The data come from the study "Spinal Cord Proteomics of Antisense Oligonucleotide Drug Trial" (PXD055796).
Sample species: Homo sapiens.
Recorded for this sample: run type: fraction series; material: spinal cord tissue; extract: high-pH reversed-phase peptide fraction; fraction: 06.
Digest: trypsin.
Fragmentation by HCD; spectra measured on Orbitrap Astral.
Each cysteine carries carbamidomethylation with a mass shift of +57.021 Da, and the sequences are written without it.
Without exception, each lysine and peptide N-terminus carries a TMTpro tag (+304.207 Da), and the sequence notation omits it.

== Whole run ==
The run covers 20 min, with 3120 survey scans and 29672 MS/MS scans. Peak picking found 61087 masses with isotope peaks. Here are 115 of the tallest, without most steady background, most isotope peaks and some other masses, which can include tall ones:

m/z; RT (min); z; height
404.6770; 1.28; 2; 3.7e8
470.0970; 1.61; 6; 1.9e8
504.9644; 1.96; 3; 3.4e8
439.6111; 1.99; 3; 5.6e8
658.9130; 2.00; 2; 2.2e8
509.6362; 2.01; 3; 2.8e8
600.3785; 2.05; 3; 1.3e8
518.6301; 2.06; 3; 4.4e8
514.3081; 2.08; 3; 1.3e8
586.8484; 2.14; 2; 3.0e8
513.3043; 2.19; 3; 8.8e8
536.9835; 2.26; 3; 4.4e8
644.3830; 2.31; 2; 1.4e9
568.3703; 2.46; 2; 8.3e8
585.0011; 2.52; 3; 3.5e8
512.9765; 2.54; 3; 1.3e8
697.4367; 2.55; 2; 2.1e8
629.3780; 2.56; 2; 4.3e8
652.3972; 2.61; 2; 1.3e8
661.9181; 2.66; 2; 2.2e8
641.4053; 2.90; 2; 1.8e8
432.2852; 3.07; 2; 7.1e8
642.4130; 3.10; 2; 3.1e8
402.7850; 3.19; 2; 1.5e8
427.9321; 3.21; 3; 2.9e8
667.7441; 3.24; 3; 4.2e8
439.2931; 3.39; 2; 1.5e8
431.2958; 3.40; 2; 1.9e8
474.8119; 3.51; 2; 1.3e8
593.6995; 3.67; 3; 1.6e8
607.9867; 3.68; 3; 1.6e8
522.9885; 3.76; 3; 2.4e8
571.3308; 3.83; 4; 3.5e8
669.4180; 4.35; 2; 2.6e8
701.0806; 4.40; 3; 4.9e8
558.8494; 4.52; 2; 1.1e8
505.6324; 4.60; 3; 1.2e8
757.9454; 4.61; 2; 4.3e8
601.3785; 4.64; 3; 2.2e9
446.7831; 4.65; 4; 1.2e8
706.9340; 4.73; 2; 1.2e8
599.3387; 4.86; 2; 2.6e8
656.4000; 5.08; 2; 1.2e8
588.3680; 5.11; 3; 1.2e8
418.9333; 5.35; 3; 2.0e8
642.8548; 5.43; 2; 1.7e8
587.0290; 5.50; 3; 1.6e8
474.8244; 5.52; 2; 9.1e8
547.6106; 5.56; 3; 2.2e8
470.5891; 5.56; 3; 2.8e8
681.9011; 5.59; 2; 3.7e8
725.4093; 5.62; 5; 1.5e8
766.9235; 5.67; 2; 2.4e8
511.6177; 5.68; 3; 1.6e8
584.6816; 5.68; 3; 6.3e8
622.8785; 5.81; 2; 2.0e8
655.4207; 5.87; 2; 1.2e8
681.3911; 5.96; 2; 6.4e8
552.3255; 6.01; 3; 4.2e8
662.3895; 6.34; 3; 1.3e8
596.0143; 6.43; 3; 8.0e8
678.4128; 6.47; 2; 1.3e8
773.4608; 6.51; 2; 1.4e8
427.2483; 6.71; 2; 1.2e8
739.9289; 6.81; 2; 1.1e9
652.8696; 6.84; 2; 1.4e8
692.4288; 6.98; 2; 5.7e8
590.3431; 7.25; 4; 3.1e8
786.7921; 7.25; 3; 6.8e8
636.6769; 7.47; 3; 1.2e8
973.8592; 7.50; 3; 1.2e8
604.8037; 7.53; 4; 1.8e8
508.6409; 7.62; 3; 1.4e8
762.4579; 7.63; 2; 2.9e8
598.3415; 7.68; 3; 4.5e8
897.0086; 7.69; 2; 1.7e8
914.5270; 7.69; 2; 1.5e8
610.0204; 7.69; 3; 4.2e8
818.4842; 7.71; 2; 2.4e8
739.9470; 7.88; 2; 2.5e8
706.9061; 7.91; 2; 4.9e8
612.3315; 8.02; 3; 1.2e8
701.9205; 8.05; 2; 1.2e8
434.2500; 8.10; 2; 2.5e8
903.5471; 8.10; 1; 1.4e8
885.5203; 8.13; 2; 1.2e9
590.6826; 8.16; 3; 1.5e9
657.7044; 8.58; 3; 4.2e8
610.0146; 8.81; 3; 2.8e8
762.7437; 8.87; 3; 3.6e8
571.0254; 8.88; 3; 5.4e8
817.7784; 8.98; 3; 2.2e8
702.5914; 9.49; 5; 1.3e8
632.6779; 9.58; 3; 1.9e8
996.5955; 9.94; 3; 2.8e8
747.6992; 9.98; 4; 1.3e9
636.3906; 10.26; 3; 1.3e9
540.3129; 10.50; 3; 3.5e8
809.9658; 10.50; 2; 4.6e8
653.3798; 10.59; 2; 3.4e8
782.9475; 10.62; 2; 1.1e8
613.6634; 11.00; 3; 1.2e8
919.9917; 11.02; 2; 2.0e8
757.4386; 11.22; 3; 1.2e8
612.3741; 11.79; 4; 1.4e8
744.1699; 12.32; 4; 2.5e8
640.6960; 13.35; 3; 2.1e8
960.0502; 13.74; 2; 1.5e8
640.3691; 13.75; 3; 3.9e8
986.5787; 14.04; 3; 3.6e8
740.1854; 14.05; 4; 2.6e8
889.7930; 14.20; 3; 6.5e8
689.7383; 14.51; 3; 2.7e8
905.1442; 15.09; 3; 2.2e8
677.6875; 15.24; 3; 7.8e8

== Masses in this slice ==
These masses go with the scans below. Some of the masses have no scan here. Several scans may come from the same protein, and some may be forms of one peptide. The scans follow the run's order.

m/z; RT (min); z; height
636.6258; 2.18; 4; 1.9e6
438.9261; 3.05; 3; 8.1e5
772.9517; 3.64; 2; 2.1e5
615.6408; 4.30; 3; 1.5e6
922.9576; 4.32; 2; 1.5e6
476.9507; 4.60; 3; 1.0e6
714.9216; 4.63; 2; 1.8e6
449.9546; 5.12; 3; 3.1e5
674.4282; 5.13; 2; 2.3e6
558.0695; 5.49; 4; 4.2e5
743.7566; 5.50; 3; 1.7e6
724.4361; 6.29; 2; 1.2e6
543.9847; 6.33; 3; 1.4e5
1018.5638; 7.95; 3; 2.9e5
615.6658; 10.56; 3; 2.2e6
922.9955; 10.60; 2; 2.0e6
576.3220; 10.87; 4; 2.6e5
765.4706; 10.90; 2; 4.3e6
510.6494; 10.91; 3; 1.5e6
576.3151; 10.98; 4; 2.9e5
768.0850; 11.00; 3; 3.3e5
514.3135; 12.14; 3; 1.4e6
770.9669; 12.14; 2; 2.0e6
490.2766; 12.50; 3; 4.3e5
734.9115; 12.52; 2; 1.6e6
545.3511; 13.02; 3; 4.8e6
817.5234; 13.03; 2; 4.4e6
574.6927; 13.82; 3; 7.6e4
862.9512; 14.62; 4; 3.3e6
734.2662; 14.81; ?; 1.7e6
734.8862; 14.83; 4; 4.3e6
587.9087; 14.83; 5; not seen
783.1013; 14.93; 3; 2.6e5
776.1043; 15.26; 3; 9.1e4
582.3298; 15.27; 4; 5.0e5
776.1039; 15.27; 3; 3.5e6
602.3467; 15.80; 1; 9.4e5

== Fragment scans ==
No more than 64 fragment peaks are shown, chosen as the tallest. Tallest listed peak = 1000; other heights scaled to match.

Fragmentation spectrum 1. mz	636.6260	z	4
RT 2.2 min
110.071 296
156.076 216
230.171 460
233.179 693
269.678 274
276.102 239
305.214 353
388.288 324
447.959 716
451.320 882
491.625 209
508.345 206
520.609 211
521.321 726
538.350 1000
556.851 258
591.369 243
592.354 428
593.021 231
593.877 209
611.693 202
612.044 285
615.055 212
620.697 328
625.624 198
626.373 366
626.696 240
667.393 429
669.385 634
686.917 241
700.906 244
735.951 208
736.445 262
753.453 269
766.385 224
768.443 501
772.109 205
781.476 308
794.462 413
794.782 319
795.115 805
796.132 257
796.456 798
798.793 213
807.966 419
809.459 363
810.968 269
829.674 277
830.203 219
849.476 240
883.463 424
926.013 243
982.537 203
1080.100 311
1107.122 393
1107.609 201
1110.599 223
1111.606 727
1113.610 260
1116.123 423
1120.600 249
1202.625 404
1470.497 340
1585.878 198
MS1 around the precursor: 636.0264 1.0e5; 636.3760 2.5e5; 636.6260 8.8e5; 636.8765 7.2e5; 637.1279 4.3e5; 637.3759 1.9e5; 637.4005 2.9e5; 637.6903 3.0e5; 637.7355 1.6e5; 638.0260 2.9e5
Proposed peptide: KKGDGYVDTESK
Confidence: 99%
Other candidates: none close
Peak identities: 269.678 y2++, 305.214 cleaved tag, 447.959 b4+++, 451.320 y1, 521.321 b6+++, 538.350 y2, 626.373 b9+++, 667.393 y3, 669.385 b10+++, 768.443 y4, 781.476 b6++, 883.463 y5, 982.537 y6, 1202.625 y8

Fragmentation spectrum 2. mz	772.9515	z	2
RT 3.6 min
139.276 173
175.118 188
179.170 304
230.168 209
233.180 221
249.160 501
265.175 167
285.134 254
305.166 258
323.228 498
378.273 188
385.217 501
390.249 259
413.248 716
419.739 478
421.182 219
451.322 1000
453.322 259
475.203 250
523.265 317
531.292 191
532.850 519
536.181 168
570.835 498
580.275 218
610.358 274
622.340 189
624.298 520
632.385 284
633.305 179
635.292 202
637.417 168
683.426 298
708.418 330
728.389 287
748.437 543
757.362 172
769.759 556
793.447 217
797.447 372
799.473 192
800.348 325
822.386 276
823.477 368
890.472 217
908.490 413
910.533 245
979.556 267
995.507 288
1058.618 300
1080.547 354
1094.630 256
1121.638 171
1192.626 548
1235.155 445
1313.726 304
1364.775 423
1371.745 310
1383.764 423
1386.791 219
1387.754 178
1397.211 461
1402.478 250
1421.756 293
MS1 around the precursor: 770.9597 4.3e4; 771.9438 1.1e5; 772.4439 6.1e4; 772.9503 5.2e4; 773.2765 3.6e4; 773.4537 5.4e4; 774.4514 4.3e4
Proposed peptide: TQTLCSVK
Confidence: 90%
Other candidates: none close
Peak identities: 378.273 a1, 451.322 y1, 637.417 y3, 797.447 y4, 890.472 b5-H2O, 908.490 b5, 910.533 y5, 995.507 b6, 1121.638 y7-H2O

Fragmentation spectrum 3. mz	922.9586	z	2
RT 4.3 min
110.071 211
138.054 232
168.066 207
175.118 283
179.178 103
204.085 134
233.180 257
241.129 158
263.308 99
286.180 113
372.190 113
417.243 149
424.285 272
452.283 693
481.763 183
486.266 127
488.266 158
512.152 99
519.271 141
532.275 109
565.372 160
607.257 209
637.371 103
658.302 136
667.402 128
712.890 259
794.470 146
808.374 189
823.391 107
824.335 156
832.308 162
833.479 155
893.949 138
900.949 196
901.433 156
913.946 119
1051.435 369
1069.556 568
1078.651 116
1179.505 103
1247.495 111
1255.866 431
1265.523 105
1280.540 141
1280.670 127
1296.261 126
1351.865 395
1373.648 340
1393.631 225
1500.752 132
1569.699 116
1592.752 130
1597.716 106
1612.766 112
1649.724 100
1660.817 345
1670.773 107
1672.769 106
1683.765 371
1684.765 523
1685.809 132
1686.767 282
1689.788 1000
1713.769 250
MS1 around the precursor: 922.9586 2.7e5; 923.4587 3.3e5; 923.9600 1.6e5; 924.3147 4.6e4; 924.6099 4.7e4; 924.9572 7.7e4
Proposed peptide: FLTQGQVCCNGTR
Confidence: 99%
Other candidates: none close
Peak identities: 175.118 y1, 424.285 a1, 452.283 b1, 565.372 b2, 607.257 y5, 794.470 b4, 833.479 b5-H2O, 913.946 parent-H2O++, 1051.435 y9, 1179.505 y10, 1280.540 y11, 1393.631 y12, 1670.773 b12

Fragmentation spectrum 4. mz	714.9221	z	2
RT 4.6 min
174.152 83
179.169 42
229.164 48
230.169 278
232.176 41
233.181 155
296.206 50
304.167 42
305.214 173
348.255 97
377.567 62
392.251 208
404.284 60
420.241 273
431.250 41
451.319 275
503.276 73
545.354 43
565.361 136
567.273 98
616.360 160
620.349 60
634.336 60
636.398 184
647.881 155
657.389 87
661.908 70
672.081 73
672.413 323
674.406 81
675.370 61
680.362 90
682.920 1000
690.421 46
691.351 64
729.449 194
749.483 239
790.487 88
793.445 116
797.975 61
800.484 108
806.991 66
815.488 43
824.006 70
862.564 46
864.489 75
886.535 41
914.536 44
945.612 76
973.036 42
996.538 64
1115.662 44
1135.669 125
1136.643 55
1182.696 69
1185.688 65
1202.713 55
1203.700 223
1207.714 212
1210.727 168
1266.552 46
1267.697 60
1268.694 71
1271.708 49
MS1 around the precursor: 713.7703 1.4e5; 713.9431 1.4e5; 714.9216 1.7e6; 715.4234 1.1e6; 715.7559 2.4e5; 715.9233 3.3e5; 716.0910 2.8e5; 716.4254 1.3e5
Proposed peptide: DM[Oxidation]LLANK
Confidence: 99%
Other candidates: none close
Peak identities: 305.214 cleaved tag, 420.241 b1, 451.319 y1, 503.276 b2-CH4SO, 565.361 y2, 567.273 b2, 616.360 b3-CH4SO, 636.398 y3, 680.362 b3, 682.920 parent-CH4SO++, 729.449 b4-CH4SO, 749.483 y4, 793.445 b4, 800.484 b5-CH4SO, 862.564 y5

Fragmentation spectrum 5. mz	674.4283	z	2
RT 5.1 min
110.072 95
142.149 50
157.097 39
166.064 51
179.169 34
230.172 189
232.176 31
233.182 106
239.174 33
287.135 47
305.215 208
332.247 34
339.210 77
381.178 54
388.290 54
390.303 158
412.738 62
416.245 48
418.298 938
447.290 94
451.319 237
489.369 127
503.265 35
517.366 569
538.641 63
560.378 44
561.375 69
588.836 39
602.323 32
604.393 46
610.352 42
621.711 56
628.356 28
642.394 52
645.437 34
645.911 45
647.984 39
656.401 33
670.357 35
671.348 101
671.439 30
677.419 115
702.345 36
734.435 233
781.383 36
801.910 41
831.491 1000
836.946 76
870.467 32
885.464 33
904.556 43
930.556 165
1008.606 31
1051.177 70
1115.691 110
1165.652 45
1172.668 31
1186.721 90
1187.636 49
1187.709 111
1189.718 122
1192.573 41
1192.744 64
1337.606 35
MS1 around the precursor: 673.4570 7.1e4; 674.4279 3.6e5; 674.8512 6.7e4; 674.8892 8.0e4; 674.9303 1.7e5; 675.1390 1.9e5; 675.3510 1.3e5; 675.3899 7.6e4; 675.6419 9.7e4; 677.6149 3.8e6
Proposed peptide: LVPGPEK
Confidence: 95%
Other candidates: none close
Peak identities: 305.215 cleaved tag, 381.178 int PGPE, 390.303 a1, 416.245 y5++, 418.298 b1, 451.319 y1, 489.369 a2, 517.366 b2, 671.439 b4, 677.419 y3, 734.435 y4, 831.491 y5, 930.556 y6

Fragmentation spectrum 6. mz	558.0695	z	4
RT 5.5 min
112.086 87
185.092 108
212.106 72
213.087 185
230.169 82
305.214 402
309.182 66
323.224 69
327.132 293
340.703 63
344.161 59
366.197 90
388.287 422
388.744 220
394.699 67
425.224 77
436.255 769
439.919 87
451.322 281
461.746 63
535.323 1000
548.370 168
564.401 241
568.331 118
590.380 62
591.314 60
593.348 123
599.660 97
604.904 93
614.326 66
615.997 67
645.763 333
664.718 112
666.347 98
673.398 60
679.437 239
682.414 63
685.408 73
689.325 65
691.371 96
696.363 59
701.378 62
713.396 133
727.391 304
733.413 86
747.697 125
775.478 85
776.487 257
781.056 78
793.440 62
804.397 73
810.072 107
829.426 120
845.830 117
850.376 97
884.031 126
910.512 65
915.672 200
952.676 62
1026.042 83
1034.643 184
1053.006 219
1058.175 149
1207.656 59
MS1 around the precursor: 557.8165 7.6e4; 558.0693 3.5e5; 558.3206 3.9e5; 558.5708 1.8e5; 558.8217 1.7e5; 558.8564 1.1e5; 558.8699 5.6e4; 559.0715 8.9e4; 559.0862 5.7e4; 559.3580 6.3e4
Proposed peptide: MVPNDCKPDLK
Confidence: 99%
Other candidates: none close
Peak identities: 305.214 cleaved tag, 327.132 int PND, 388.744 y4++, 436.255 b1, 451.322 y1, 535.323 b2, 564.401 y2, 604.904 y5++, 679.437 y3, 727.391 b7++, 733.413 y7-H2O++, 776.487 y4

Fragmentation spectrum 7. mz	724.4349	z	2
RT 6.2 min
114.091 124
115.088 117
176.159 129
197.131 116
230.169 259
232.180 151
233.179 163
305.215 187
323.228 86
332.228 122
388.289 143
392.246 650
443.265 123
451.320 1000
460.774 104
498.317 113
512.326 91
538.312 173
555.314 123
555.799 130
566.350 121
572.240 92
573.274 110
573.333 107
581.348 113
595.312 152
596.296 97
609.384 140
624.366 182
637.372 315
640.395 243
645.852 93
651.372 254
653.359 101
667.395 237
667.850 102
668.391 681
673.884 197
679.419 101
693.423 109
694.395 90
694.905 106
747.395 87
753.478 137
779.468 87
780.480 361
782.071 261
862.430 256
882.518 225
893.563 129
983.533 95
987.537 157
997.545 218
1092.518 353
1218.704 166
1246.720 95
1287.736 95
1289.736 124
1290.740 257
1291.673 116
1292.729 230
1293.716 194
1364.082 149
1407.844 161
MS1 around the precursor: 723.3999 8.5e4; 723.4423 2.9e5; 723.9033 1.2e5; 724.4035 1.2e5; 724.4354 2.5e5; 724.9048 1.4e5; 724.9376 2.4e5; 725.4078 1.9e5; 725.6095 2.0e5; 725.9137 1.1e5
Proposed peptide: SYLLTDK
Confidence: 99%
Other candidates: none close
Peak identities: 305.215 cleaved tag, 392.246 b1, 451.320 y1, 555.314 b2, 566.350 y2, 640.395 a3, 667.395 y3, 668.391 b3, 780.480 y4, 882.518 b5, 893.563 y5, 997.545 b6

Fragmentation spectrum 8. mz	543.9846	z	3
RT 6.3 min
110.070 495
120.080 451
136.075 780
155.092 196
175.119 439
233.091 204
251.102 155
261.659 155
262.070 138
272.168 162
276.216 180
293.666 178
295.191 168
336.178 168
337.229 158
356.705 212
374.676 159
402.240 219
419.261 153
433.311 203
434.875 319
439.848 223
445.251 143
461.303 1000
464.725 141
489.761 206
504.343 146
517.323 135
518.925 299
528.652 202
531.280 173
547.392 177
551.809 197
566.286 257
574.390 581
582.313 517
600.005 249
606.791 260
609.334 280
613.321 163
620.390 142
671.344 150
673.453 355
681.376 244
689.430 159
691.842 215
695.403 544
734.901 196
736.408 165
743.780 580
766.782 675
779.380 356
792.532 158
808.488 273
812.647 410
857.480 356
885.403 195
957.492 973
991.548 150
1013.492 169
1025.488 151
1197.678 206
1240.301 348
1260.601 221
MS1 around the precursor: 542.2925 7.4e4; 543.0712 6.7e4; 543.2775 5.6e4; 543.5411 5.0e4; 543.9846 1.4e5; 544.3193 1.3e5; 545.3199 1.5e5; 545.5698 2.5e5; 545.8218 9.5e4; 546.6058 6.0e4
Proposed peptide: GVLVFEVHNGVR
Confidence: 99%
Other candidates: none close
Peak identities: 110.070 immonium H, 120.080 immonium F, 175.119 y1, 433.311 a2, 445.251 y4, 461.303 b2, 574.390 b3, 582.313 y5, 673.453 b4, 681.376 y6, 957.492 y8

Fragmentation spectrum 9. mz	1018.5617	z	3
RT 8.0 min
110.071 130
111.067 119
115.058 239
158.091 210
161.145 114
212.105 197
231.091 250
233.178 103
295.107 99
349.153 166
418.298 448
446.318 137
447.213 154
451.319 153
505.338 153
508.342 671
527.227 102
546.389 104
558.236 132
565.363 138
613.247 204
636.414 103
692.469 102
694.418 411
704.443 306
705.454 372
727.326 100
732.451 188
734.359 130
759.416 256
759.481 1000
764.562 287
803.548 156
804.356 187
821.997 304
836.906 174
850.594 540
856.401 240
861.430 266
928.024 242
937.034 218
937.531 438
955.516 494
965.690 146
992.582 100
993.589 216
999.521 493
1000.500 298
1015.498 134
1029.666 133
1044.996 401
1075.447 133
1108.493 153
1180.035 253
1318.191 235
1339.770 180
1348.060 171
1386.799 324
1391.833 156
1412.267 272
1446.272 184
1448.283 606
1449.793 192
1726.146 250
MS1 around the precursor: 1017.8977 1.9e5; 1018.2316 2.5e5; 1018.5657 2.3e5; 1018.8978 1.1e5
Proposed peptide: IKLPQGYHPNDVEEEWGK as its M+2 isotope
Confidence: 55%
Other candidates: IKLPQGYHPN[Deamidated]DVEEEWGK as its M+1 isotope (prob. 15%)
Peak identities (first sequence): 110.071 immonium H, 418.298 b1, 451.319 y1, 508.342 y2, 694.418 y3, 821.997 b9++, 850.594 b2, 928.024 b11-NH3++, 1044.996 y15++

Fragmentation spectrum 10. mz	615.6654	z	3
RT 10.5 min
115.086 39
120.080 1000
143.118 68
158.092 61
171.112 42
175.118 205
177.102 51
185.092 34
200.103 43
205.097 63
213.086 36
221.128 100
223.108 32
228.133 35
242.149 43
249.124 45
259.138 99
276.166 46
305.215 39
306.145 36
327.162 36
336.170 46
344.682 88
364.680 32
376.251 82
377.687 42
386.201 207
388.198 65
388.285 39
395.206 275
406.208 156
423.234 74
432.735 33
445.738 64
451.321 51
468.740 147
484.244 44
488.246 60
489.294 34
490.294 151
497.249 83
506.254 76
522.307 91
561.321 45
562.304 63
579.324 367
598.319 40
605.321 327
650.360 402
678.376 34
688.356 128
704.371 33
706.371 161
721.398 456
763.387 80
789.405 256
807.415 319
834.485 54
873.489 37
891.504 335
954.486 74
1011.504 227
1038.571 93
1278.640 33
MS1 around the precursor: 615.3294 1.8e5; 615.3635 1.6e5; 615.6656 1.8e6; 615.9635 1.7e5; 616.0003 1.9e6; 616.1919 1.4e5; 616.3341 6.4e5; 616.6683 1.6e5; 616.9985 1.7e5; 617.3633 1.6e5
Proposed peptide: ANDTTFGLAAGVFTR
Confidence: 99%
Other candidates: none close
Peak identities: 120.080 immonium F, 143.118 int GL-CO, 158.092 y1-NH3, 171.112 int GL, 175.118 y1, 177.102 int FG-CO, 200.103 int AAG, 205.097 int FG, 221.128 int TF-CO, 228.133 int AGV, 242.149 int GLA, 249.124 int TF, 259.138 y2-NH3, 276.166 y2, 305.215 cleaved tag, 306.145 int TFG, 376.251 b1, 406.208 y3-NH3, 423.234 y3, 490.294 b2, 522.307 y4, 579.324 y5, 605.321 b3, 650.360 y6, 678.376 a4, 688.356 b4-H2O, 704.371 y7-NH3, 706.371 b4, 721.398 y7, 789.405 b5-H2O, 807.415 b5, 834.485 y8, 873.489 y9-H2O, 891.504 y9, 954.486 b6, 1011.504 b7, 1038.571 y10

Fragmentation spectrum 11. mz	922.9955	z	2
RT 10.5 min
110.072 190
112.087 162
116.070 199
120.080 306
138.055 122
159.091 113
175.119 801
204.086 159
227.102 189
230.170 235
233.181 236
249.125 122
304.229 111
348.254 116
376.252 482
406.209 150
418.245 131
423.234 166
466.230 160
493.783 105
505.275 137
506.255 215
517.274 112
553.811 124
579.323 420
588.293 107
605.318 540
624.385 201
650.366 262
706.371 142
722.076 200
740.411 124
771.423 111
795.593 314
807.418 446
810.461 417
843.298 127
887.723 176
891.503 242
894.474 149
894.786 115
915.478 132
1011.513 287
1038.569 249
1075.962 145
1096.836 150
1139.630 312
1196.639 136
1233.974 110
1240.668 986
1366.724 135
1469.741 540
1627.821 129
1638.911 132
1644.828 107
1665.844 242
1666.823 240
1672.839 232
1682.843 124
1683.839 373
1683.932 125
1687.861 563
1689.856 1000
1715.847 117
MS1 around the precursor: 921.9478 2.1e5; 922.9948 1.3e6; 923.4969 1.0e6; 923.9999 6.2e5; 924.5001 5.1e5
The same neutral mass as scan 10, at another charge and at about the same time. Recurring here: scan 10's b5, b7, y1, y3, y5, y6, y9 and y10.
Proposed peptide: ANDTTFGLAAGVFTR
Confidence: 99%
Other candidates: none close
Peak identities: 112.087 immonium R-NH3, 120.080 immonium F, 175.119 y1, 249.125 int TF, 348.254 a1, 376.252 b1, 406.209 y3-NH3, 423.234 y3, 505.275 y4-NH3, 579.323 y5, 588.293 b3-NH3, 605.318 b3, 650.366 y6, 706.371 b4, 807.418 b5, 891.503 y9, 1011.513 b7, 1038.569 y10, 1139.630 y11, 1240.668 y12, 1469.741 y14

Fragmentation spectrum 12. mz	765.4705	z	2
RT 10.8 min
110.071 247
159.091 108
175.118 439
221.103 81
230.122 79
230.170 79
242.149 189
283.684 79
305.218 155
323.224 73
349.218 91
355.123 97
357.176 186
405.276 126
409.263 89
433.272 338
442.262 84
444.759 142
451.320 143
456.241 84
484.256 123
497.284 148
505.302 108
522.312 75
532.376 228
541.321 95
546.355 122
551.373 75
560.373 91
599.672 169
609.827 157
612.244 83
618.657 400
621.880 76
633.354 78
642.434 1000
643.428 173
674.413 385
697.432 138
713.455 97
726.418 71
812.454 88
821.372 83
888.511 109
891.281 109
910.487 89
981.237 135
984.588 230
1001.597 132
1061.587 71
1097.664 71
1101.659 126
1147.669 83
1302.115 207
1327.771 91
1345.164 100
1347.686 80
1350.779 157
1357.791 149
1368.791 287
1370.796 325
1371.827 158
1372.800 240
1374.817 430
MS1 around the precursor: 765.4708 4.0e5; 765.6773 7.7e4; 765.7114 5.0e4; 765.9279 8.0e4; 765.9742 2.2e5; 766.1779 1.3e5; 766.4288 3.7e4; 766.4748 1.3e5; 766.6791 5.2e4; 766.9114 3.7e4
Proposed peptide: QLQVDLQILR
Confidence: 99%
Other candidates: none close
Peak identities: 175.118 y1, 357.176 int DLQ, 405.276 a1, 433.272 b1, 456.241 int LQVD, 546.355 b2, 642.434 y5, 674.413 b3, 888.511 b5, 984.588 y8, 1001.597 b6, 1097.664 y9

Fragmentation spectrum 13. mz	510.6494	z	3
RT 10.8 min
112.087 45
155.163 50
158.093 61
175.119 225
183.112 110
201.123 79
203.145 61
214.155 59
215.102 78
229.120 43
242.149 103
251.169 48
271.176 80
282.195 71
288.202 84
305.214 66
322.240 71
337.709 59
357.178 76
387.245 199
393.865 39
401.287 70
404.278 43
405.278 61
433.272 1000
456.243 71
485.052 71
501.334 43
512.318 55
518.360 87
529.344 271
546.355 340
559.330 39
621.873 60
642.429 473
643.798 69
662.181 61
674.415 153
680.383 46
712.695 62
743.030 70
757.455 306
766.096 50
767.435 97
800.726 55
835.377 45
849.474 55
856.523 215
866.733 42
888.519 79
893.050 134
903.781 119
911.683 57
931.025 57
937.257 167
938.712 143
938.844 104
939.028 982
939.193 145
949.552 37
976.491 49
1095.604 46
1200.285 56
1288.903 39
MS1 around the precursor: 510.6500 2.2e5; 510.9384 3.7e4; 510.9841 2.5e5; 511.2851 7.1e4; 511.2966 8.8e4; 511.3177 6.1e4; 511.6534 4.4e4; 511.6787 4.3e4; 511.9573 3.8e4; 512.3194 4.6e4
Same neutral mass as scan 12, at another charge and at about the same time. Recurring here: scan 12's b1, b2, b3, y1 and y5.
Proposed peptide: QLQVDLQILR
Confidence: 99%
Other candidates: none close
Peak identities: 112.087 immonium R-NH3, 158.093 y1-NH3, 175.119 y1, 201.123 int DL-CO, 214.155 int LQ-CO, 215.102 int VD, 229.120 int DL, 242.149 int LQ, 271.176 y2-NH3, 288.202 y2, 305.214 cleaved tag, 357.178 int DLQ, 401.287 y3, 405.278 a1, 433.272 b1, 456.243 int LQVD, 512.318 y4-NH3, 518.360 a2, 529.344 y4, 546.355 b2, 642.429 y5, 674.415 b3, 757.455 y6, 856.523 y7

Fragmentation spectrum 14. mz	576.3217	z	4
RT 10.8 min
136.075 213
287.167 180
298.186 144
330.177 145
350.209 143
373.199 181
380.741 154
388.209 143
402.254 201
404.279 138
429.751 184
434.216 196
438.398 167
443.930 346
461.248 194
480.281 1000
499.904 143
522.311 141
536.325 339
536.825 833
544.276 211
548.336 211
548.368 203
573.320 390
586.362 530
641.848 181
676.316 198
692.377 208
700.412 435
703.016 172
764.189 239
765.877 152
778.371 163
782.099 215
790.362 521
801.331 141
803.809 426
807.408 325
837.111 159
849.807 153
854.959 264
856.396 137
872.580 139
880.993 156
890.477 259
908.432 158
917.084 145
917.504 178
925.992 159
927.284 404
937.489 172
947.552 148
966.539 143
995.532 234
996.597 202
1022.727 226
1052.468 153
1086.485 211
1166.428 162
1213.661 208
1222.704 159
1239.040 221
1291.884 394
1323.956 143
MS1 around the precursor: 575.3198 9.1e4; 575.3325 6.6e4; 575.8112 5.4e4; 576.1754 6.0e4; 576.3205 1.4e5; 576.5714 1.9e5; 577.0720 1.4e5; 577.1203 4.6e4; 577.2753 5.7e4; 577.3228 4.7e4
Proposed peptide: RGELAQLVIDLNNQMQR
Confidence: 99%
Other candidates: none close
Peak identities: 380.741 b4++, 434.216 y3, 480.281 b6++, 536.825 b7++, 586.362 b8++, 676.316 y5, 700.412 b10++, 790.362 y6

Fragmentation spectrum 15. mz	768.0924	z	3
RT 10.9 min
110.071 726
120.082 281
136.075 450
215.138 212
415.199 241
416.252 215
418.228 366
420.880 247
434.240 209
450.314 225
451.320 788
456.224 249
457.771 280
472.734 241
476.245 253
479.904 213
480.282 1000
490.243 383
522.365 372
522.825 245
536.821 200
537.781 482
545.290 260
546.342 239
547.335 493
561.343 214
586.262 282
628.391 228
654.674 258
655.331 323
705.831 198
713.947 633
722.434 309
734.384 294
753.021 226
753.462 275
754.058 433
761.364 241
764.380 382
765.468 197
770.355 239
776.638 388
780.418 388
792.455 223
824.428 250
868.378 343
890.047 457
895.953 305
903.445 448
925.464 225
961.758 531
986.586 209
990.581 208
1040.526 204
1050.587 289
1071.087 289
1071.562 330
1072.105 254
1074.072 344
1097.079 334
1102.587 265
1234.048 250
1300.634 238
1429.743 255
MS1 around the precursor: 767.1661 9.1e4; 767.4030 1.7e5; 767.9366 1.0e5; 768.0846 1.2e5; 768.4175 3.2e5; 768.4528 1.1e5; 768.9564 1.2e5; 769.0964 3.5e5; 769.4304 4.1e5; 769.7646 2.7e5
Proposed peptide: RGELAQLVIDLNNQMQR
Confidence: 90%
Other candidates: none close
Peak identities: 416.252 b5++, 480.282 b6++, 536.821 b7++, 903.445 y7

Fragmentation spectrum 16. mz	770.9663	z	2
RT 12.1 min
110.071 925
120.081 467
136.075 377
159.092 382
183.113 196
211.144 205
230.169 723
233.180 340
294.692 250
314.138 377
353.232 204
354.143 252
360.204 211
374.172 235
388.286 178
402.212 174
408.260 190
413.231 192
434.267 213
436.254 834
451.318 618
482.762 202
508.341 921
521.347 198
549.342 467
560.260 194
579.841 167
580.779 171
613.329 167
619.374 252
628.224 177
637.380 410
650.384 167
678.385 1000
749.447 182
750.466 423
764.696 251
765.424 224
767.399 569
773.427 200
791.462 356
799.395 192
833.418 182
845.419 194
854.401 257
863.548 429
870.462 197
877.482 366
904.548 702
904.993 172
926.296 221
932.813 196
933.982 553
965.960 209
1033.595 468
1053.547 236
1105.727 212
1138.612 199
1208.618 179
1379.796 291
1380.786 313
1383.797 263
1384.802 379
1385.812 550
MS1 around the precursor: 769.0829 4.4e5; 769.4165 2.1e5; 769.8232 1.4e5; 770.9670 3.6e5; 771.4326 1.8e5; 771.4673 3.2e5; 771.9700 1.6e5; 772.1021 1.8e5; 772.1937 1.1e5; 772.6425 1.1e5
Proposed peptide: MLEILEGK
Confidence: 99%
Other candidates: none close
Peak identities: 408.260 a1, 436.254 b1, 451.318 y1, 508.341 y2, 521.347 a2, 549.342 b2, 619.374 y3-H2O, 637.380 y3, 650.384 a3, 678.385 b3, 750.466 y4, 791.462 b4, 863.548 y5, 904.548 b5, 1033.595 b6

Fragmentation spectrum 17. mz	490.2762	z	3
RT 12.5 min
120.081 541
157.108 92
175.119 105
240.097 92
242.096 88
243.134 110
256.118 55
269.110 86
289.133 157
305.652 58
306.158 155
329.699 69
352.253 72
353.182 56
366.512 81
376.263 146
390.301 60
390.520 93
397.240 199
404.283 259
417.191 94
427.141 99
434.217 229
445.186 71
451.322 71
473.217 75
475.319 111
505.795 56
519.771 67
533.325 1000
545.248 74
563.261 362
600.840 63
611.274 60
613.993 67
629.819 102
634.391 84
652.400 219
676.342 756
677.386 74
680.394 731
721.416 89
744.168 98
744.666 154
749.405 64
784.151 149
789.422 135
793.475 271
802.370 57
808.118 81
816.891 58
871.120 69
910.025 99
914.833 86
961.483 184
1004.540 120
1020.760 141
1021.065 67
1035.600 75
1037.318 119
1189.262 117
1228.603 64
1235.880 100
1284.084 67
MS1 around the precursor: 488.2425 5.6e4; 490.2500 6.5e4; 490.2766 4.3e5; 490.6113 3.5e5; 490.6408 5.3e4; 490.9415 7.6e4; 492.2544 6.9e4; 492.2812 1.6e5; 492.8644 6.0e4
Proposed peptide: VEFILEQMR
Confidence: 99%
Other candidates: none close
Peak identities: 120.081 immonium F, 157.108 y1-H2O, 175.119 y1, 243.134 int LE, 289.133 y2-NH3, 306.158 y2, 404.283 b1, 417.191 y3-NH3, 434.217 y3, 533.325 b2, 545.248 y4-H2O, 563.261 y4, 652.400 a3, 676.342 y5, 680.394 b3, 789.422 y6, 793.475 b4, 1035.600 b6

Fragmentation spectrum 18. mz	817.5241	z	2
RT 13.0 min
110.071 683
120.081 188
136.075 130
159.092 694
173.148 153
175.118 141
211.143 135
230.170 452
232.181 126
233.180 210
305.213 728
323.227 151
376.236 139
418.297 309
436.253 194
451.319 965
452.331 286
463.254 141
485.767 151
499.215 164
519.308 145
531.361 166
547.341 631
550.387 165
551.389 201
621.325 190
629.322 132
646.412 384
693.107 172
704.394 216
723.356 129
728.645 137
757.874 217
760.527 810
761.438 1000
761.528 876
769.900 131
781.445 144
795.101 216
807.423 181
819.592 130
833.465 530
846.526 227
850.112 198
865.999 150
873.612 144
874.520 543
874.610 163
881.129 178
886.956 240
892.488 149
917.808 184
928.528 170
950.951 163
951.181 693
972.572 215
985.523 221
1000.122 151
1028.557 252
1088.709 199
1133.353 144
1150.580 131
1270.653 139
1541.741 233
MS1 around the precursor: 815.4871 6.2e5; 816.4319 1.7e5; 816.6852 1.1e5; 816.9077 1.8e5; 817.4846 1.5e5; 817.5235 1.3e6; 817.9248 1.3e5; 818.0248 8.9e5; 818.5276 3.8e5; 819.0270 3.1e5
Proposed peptide: LEVDIPLVK
Confidence: 99%
Other candidates: none close
Peak identities: 305.213 cleaved tag, 418.297 b1, 451.319 y1, 547.341 b2, 550.387 y2, 646.412 b3, 760.527 y4, 761.438 b4, 846.526 a5, 873.612 y5, 874.520 b5

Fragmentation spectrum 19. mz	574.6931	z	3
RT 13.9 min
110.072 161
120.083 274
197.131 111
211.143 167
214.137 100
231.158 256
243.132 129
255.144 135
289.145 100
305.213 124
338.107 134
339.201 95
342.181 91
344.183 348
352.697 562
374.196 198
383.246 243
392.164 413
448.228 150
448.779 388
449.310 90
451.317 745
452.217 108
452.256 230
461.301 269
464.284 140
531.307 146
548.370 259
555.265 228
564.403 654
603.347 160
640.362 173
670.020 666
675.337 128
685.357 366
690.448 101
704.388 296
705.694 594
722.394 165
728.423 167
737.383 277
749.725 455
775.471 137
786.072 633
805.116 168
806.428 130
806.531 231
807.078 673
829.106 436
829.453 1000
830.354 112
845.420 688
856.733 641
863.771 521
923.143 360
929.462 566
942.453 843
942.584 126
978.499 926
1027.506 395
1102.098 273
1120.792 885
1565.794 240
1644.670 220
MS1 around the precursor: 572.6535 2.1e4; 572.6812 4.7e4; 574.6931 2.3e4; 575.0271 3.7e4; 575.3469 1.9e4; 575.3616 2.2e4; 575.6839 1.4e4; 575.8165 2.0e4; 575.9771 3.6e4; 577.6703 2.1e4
Proposed peptide: GVQDVLEILK
Confidence: 90%
Other candidates: none close
Peak identities: 305.213 cleaved tag, 451.317 y1, 461.301 b2, 564.403 y2, 704.388 b4, 806.531 y4

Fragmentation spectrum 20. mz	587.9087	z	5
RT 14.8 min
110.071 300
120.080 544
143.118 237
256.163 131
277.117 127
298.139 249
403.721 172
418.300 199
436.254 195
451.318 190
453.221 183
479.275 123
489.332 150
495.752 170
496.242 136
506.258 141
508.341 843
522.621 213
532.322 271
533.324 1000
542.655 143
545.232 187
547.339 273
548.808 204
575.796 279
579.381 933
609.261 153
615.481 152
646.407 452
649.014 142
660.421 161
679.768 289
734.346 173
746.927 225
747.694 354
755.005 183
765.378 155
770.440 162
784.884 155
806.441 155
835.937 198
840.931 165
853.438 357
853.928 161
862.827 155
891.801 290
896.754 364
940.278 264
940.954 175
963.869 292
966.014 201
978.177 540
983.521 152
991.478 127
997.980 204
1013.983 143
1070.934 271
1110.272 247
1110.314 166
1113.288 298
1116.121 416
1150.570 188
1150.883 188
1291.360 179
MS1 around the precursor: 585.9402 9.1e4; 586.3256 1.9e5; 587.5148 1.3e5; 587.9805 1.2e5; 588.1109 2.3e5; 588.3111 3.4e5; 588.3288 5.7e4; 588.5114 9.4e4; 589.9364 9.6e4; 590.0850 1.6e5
Proposed peptide: LDICGEGTPQATGFFEVMVAGK
Confidence: 90%
Other candidates: none close
Peak identities: 120.080 immonium F, 418.300 b1, 451.318 y1, 508.341 y2, 533.324 b2, 579.381 y3, 646.407 b3, 806.441 b4, 835.937 y13-H2O++, 1150.570 b8

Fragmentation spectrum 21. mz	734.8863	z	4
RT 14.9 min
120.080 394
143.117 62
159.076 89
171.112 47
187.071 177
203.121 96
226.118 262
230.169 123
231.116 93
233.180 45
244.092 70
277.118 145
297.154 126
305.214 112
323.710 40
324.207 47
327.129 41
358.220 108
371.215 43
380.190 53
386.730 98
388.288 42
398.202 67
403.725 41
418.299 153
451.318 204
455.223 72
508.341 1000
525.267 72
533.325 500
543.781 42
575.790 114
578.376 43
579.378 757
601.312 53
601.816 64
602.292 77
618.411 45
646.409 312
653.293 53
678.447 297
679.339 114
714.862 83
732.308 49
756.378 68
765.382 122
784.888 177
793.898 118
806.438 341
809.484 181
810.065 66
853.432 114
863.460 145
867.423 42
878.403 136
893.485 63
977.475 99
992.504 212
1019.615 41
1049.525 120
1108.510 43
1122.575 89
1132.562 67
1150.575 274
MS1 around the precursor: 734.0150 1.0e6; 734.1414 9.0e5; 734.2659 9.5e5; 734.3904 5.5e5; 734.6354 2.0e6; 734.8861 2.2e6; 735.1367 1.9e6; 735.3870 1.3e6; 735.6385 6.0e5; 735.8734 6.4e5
Proposed peptide: LDICGEGTPQATGFFEVMVAGK as its M+1 isotope
Confidence: 99%
Other candidates: none close
Peak identities: 120.080 immonium F, 143.117 int VA-CO, 159.076 int GT, 171.112 int VA, 187.071 int GE, 203.121 int VM-CO, 226.118 int PQ, 231.116 int VM, 244.092 int GEG, 277.118 int FE, 297.154 int PQA, 305.214 cleaved tag, 398.202 int TPQA, 418.299 b1, 451.318 y1, 455.223 int PQATG, 508.341 y2, 533.325 b2, 579.378 y3, 602.292 int PQATGF, 618.411 a3, 646.409 b3, 678.447 y4, 806.438 b4, 809.484 y5, 863.460 b5, 893.485 y14++, 992.504 b6, 1049.525 b7, 1122.575 a8, 1132.562 b8-H2O, 1150.575 b8

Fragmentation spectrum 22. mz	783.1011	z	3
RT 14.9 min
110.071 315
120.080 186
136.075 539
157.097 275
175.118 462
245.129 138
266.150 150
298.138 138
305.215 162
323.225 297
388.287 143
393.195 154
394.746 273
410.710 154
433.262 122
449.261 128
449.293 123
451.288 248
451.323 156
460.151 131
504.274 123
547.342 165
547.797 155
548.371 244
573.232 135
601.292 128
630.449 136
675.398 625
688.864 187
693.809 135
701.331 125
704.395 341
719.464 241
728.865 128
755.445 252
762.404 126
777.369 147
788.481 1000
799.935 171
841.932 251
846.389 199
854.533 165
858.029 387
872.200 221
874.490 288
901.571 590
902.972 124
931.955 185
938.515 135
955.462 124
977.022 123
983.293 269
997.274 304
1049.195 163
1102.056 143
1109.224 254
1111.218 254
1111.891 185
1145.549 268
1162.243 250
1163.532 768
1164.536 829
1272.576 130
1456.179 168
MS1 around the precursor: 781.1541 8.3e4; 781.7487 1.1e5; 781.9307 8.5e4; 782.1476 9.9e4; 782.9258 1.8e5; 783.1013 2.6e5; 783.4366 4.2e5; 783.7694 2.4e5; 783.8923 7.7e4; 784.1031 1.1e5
Proposed peptide: EIAGLLLAVPSCDISLTDR
Confidence: 90%
Other candidates: none close
Peak identities: 175.118 y1, 305.215 cleaved tag, 460.151 int PSCD, 504.274 y4, 547.342 b2, 573.232 int PSCDI, 675.398 b4, 704.395 y6, 788.481 b5, 901.571 b6, 1163.532 y10, 1164.536 y10 iso1

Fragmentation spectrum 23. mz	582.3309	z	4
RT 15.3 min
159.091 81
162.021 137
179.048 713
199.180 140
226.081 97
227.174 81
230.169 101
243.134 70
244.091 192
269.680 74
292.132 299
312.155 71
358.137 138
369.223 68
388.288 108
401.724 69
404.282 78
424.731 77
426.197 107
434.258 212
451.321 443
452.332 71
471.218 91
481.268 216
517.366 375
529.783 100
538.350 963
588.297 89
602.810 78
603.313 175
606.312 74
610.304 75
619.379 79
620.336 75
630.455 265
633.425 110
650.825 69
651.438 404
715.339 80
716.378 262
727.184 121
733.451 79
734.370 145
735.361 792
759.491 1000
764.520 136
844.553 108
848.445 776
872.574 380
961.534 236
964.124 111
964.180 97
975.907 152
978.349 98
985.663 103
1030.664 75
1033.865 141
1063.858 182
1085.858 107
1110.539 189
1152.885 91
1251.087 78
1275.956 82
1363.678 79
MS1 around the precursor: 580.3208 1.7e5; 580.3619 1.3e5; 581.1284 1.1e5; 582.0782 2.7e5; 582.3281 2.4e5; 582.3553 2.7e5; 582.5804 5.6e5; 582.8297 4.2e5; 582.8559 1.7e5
Proposed peptide: EWDLLNENIMLLSK
Confidence: 99%
Other candidates: none close
Peak identities: 159.091 immonium W, 269.680 y2++, 358.137 int NEN, 434.258 b1, 451.321 y1, 471.218 int LNEN, 538.350 y2, 620.336 b2, 633.425 y3-H2O, 651.438 y3, 735.361 b3, 764.520 y4, 848.445 b4, 961.534 b5

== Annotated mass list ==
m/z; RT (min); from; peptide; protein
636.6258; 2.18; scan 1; KKGDGYVDTESK; SELENOW
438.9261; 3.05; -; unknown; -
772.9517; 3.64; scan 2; TQTLCSVK; MACF1
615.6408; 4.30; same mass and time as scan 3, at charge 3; FLTQGQVCCNGTR; ALDH9A1
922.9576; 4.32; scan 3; FLTQGQVCCNGTR; ALDH9A1
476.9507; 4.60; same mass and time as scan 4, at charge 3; DM[Oxidation]LLANK; RPLP0P6 (or a close relative)
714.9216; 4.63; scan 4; DM[Oxidation]LLANK; RPLP0P6 (or a close relative)
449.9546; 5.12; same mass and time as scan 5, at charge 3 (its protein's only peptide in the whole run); LVPGPEK; VAT1 (rests on one peptide)
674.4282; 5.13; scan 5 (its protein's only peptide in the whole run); LVPGPEK; VAT1 (rests on one peptide)
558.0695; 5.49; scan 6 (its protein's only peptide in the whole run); MVPNDCKPDLK; CHN1 (rests on one peptide)
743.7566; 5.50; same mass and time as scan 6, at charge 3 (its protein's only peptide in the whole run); MVPNDCKPDLK; CHN1 (rests on one peptide)
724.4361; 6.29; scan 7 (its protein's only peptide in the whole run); SYLLTDK; ATP9A (rests on one peptide)
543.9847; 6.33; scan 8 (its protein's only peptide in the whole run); GVLVFEVHNGVR; PTPN13 (rests on one peptide)
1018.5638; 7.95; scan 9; IKLPQGYHPNDVEEEWGK as its M+2 isotope (uncertain); MACF1, if the peptide is right
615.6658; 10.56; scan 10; ANDTTFGLAAGVFTR; ALDH9A1
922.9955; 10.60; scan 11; ANDTTFGLAAGVFTR; ALDH9A1
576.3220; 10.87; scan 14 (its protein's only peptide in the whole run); RGELAQLVIDLNNQMQR; ATG16L1 (rests on one peptide)
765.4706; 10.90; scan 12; QLQVDLQILR; MACF1
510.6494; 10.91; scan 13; QLQVDLQILR; MACF1
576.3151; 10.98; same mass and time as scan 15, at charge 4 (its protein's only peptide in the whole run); RGELAQLVIDLNNQMQR; ATG16L1 (rests on one peptide)
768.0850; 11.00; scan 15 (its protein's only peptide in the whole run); RGELAQLVIDLNNQMQR; ATG16L1 (rests on one peptide)
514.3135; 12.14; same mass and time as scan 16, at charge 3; MLEILEGK; EIF4G2
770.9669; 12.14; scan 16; MLEILEGK; EIF4G2
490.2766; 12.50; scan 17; VEFILEQMR; PSMD12
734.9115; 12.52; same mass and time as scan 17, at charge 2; VEFILEQMR; PSMD12
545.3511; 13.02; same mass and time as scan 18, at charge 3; LEVDIPLVK; EIF4G2
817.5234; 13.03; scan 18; LEVDIPLVK; EIF4G2
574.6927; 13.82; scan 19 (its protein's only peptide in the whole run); GVQDVLEILK; HAO1 (rests on one peptide)
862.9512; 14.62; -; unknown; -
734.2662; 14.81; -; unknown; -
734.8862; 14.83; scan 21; LDICGEGTPQATGFFEVMVAGK as its M+1 isotope; SELENOW
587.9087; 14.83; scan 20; LDICGEGTPQATGFFEVMVAGK; SELENOW
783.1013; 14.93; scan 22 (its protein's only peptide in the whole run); EIAGLLLAVPSCDISLTDR; KANK2 (rests on one peptide)
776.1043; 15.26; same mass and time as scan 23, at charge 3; EWDLLNENIMLLSK; PSMD12
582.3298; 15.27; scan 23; EWDLLNENIMLLSK; PSMD12
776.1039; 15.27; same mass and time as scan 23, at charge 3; EWDLLNENIMLLSK; PSMD12
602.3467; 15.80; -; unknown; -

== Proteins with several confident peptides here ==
- Scans 1, 20 and 21: 2 peptides of Selenoprotein W (SELENOW, P63302). These scans cover residues 34-55 and 61-72 of its 87 residues.
- Scans 2, 12 and 13: 2 peptides of Microtubule-actin cross-linking factor 1, isoforms 1/2/3/4/5 (MACF1, Q9UPN3). These scans cover residues 486-495 and 2383-2390 of its 7388 residues. Scan 9 may belong here too.
- Scans 3, 10 and 11: 2 peptides of 4-trimethylaminobutyraldehyde dehydrogenase (ALDH9A1, P49189). These scans cover residues 281-293 and 412-426 of its 494 residues.
- Scans 16 and 18: 2 peptides of Eukaryotic translation initiation factor 4 gamma 2 (EIF4G2, P78344). These scans cover residues 632-640 and 715-722 of its 907 residues.
- Scans 17 and 23: 2 peptides of 26S proteasome non-ATPase regulatory subunit 12 (PSMD12, O00232). These scans cover residues 79-92 and 183-191 of its 456 residues.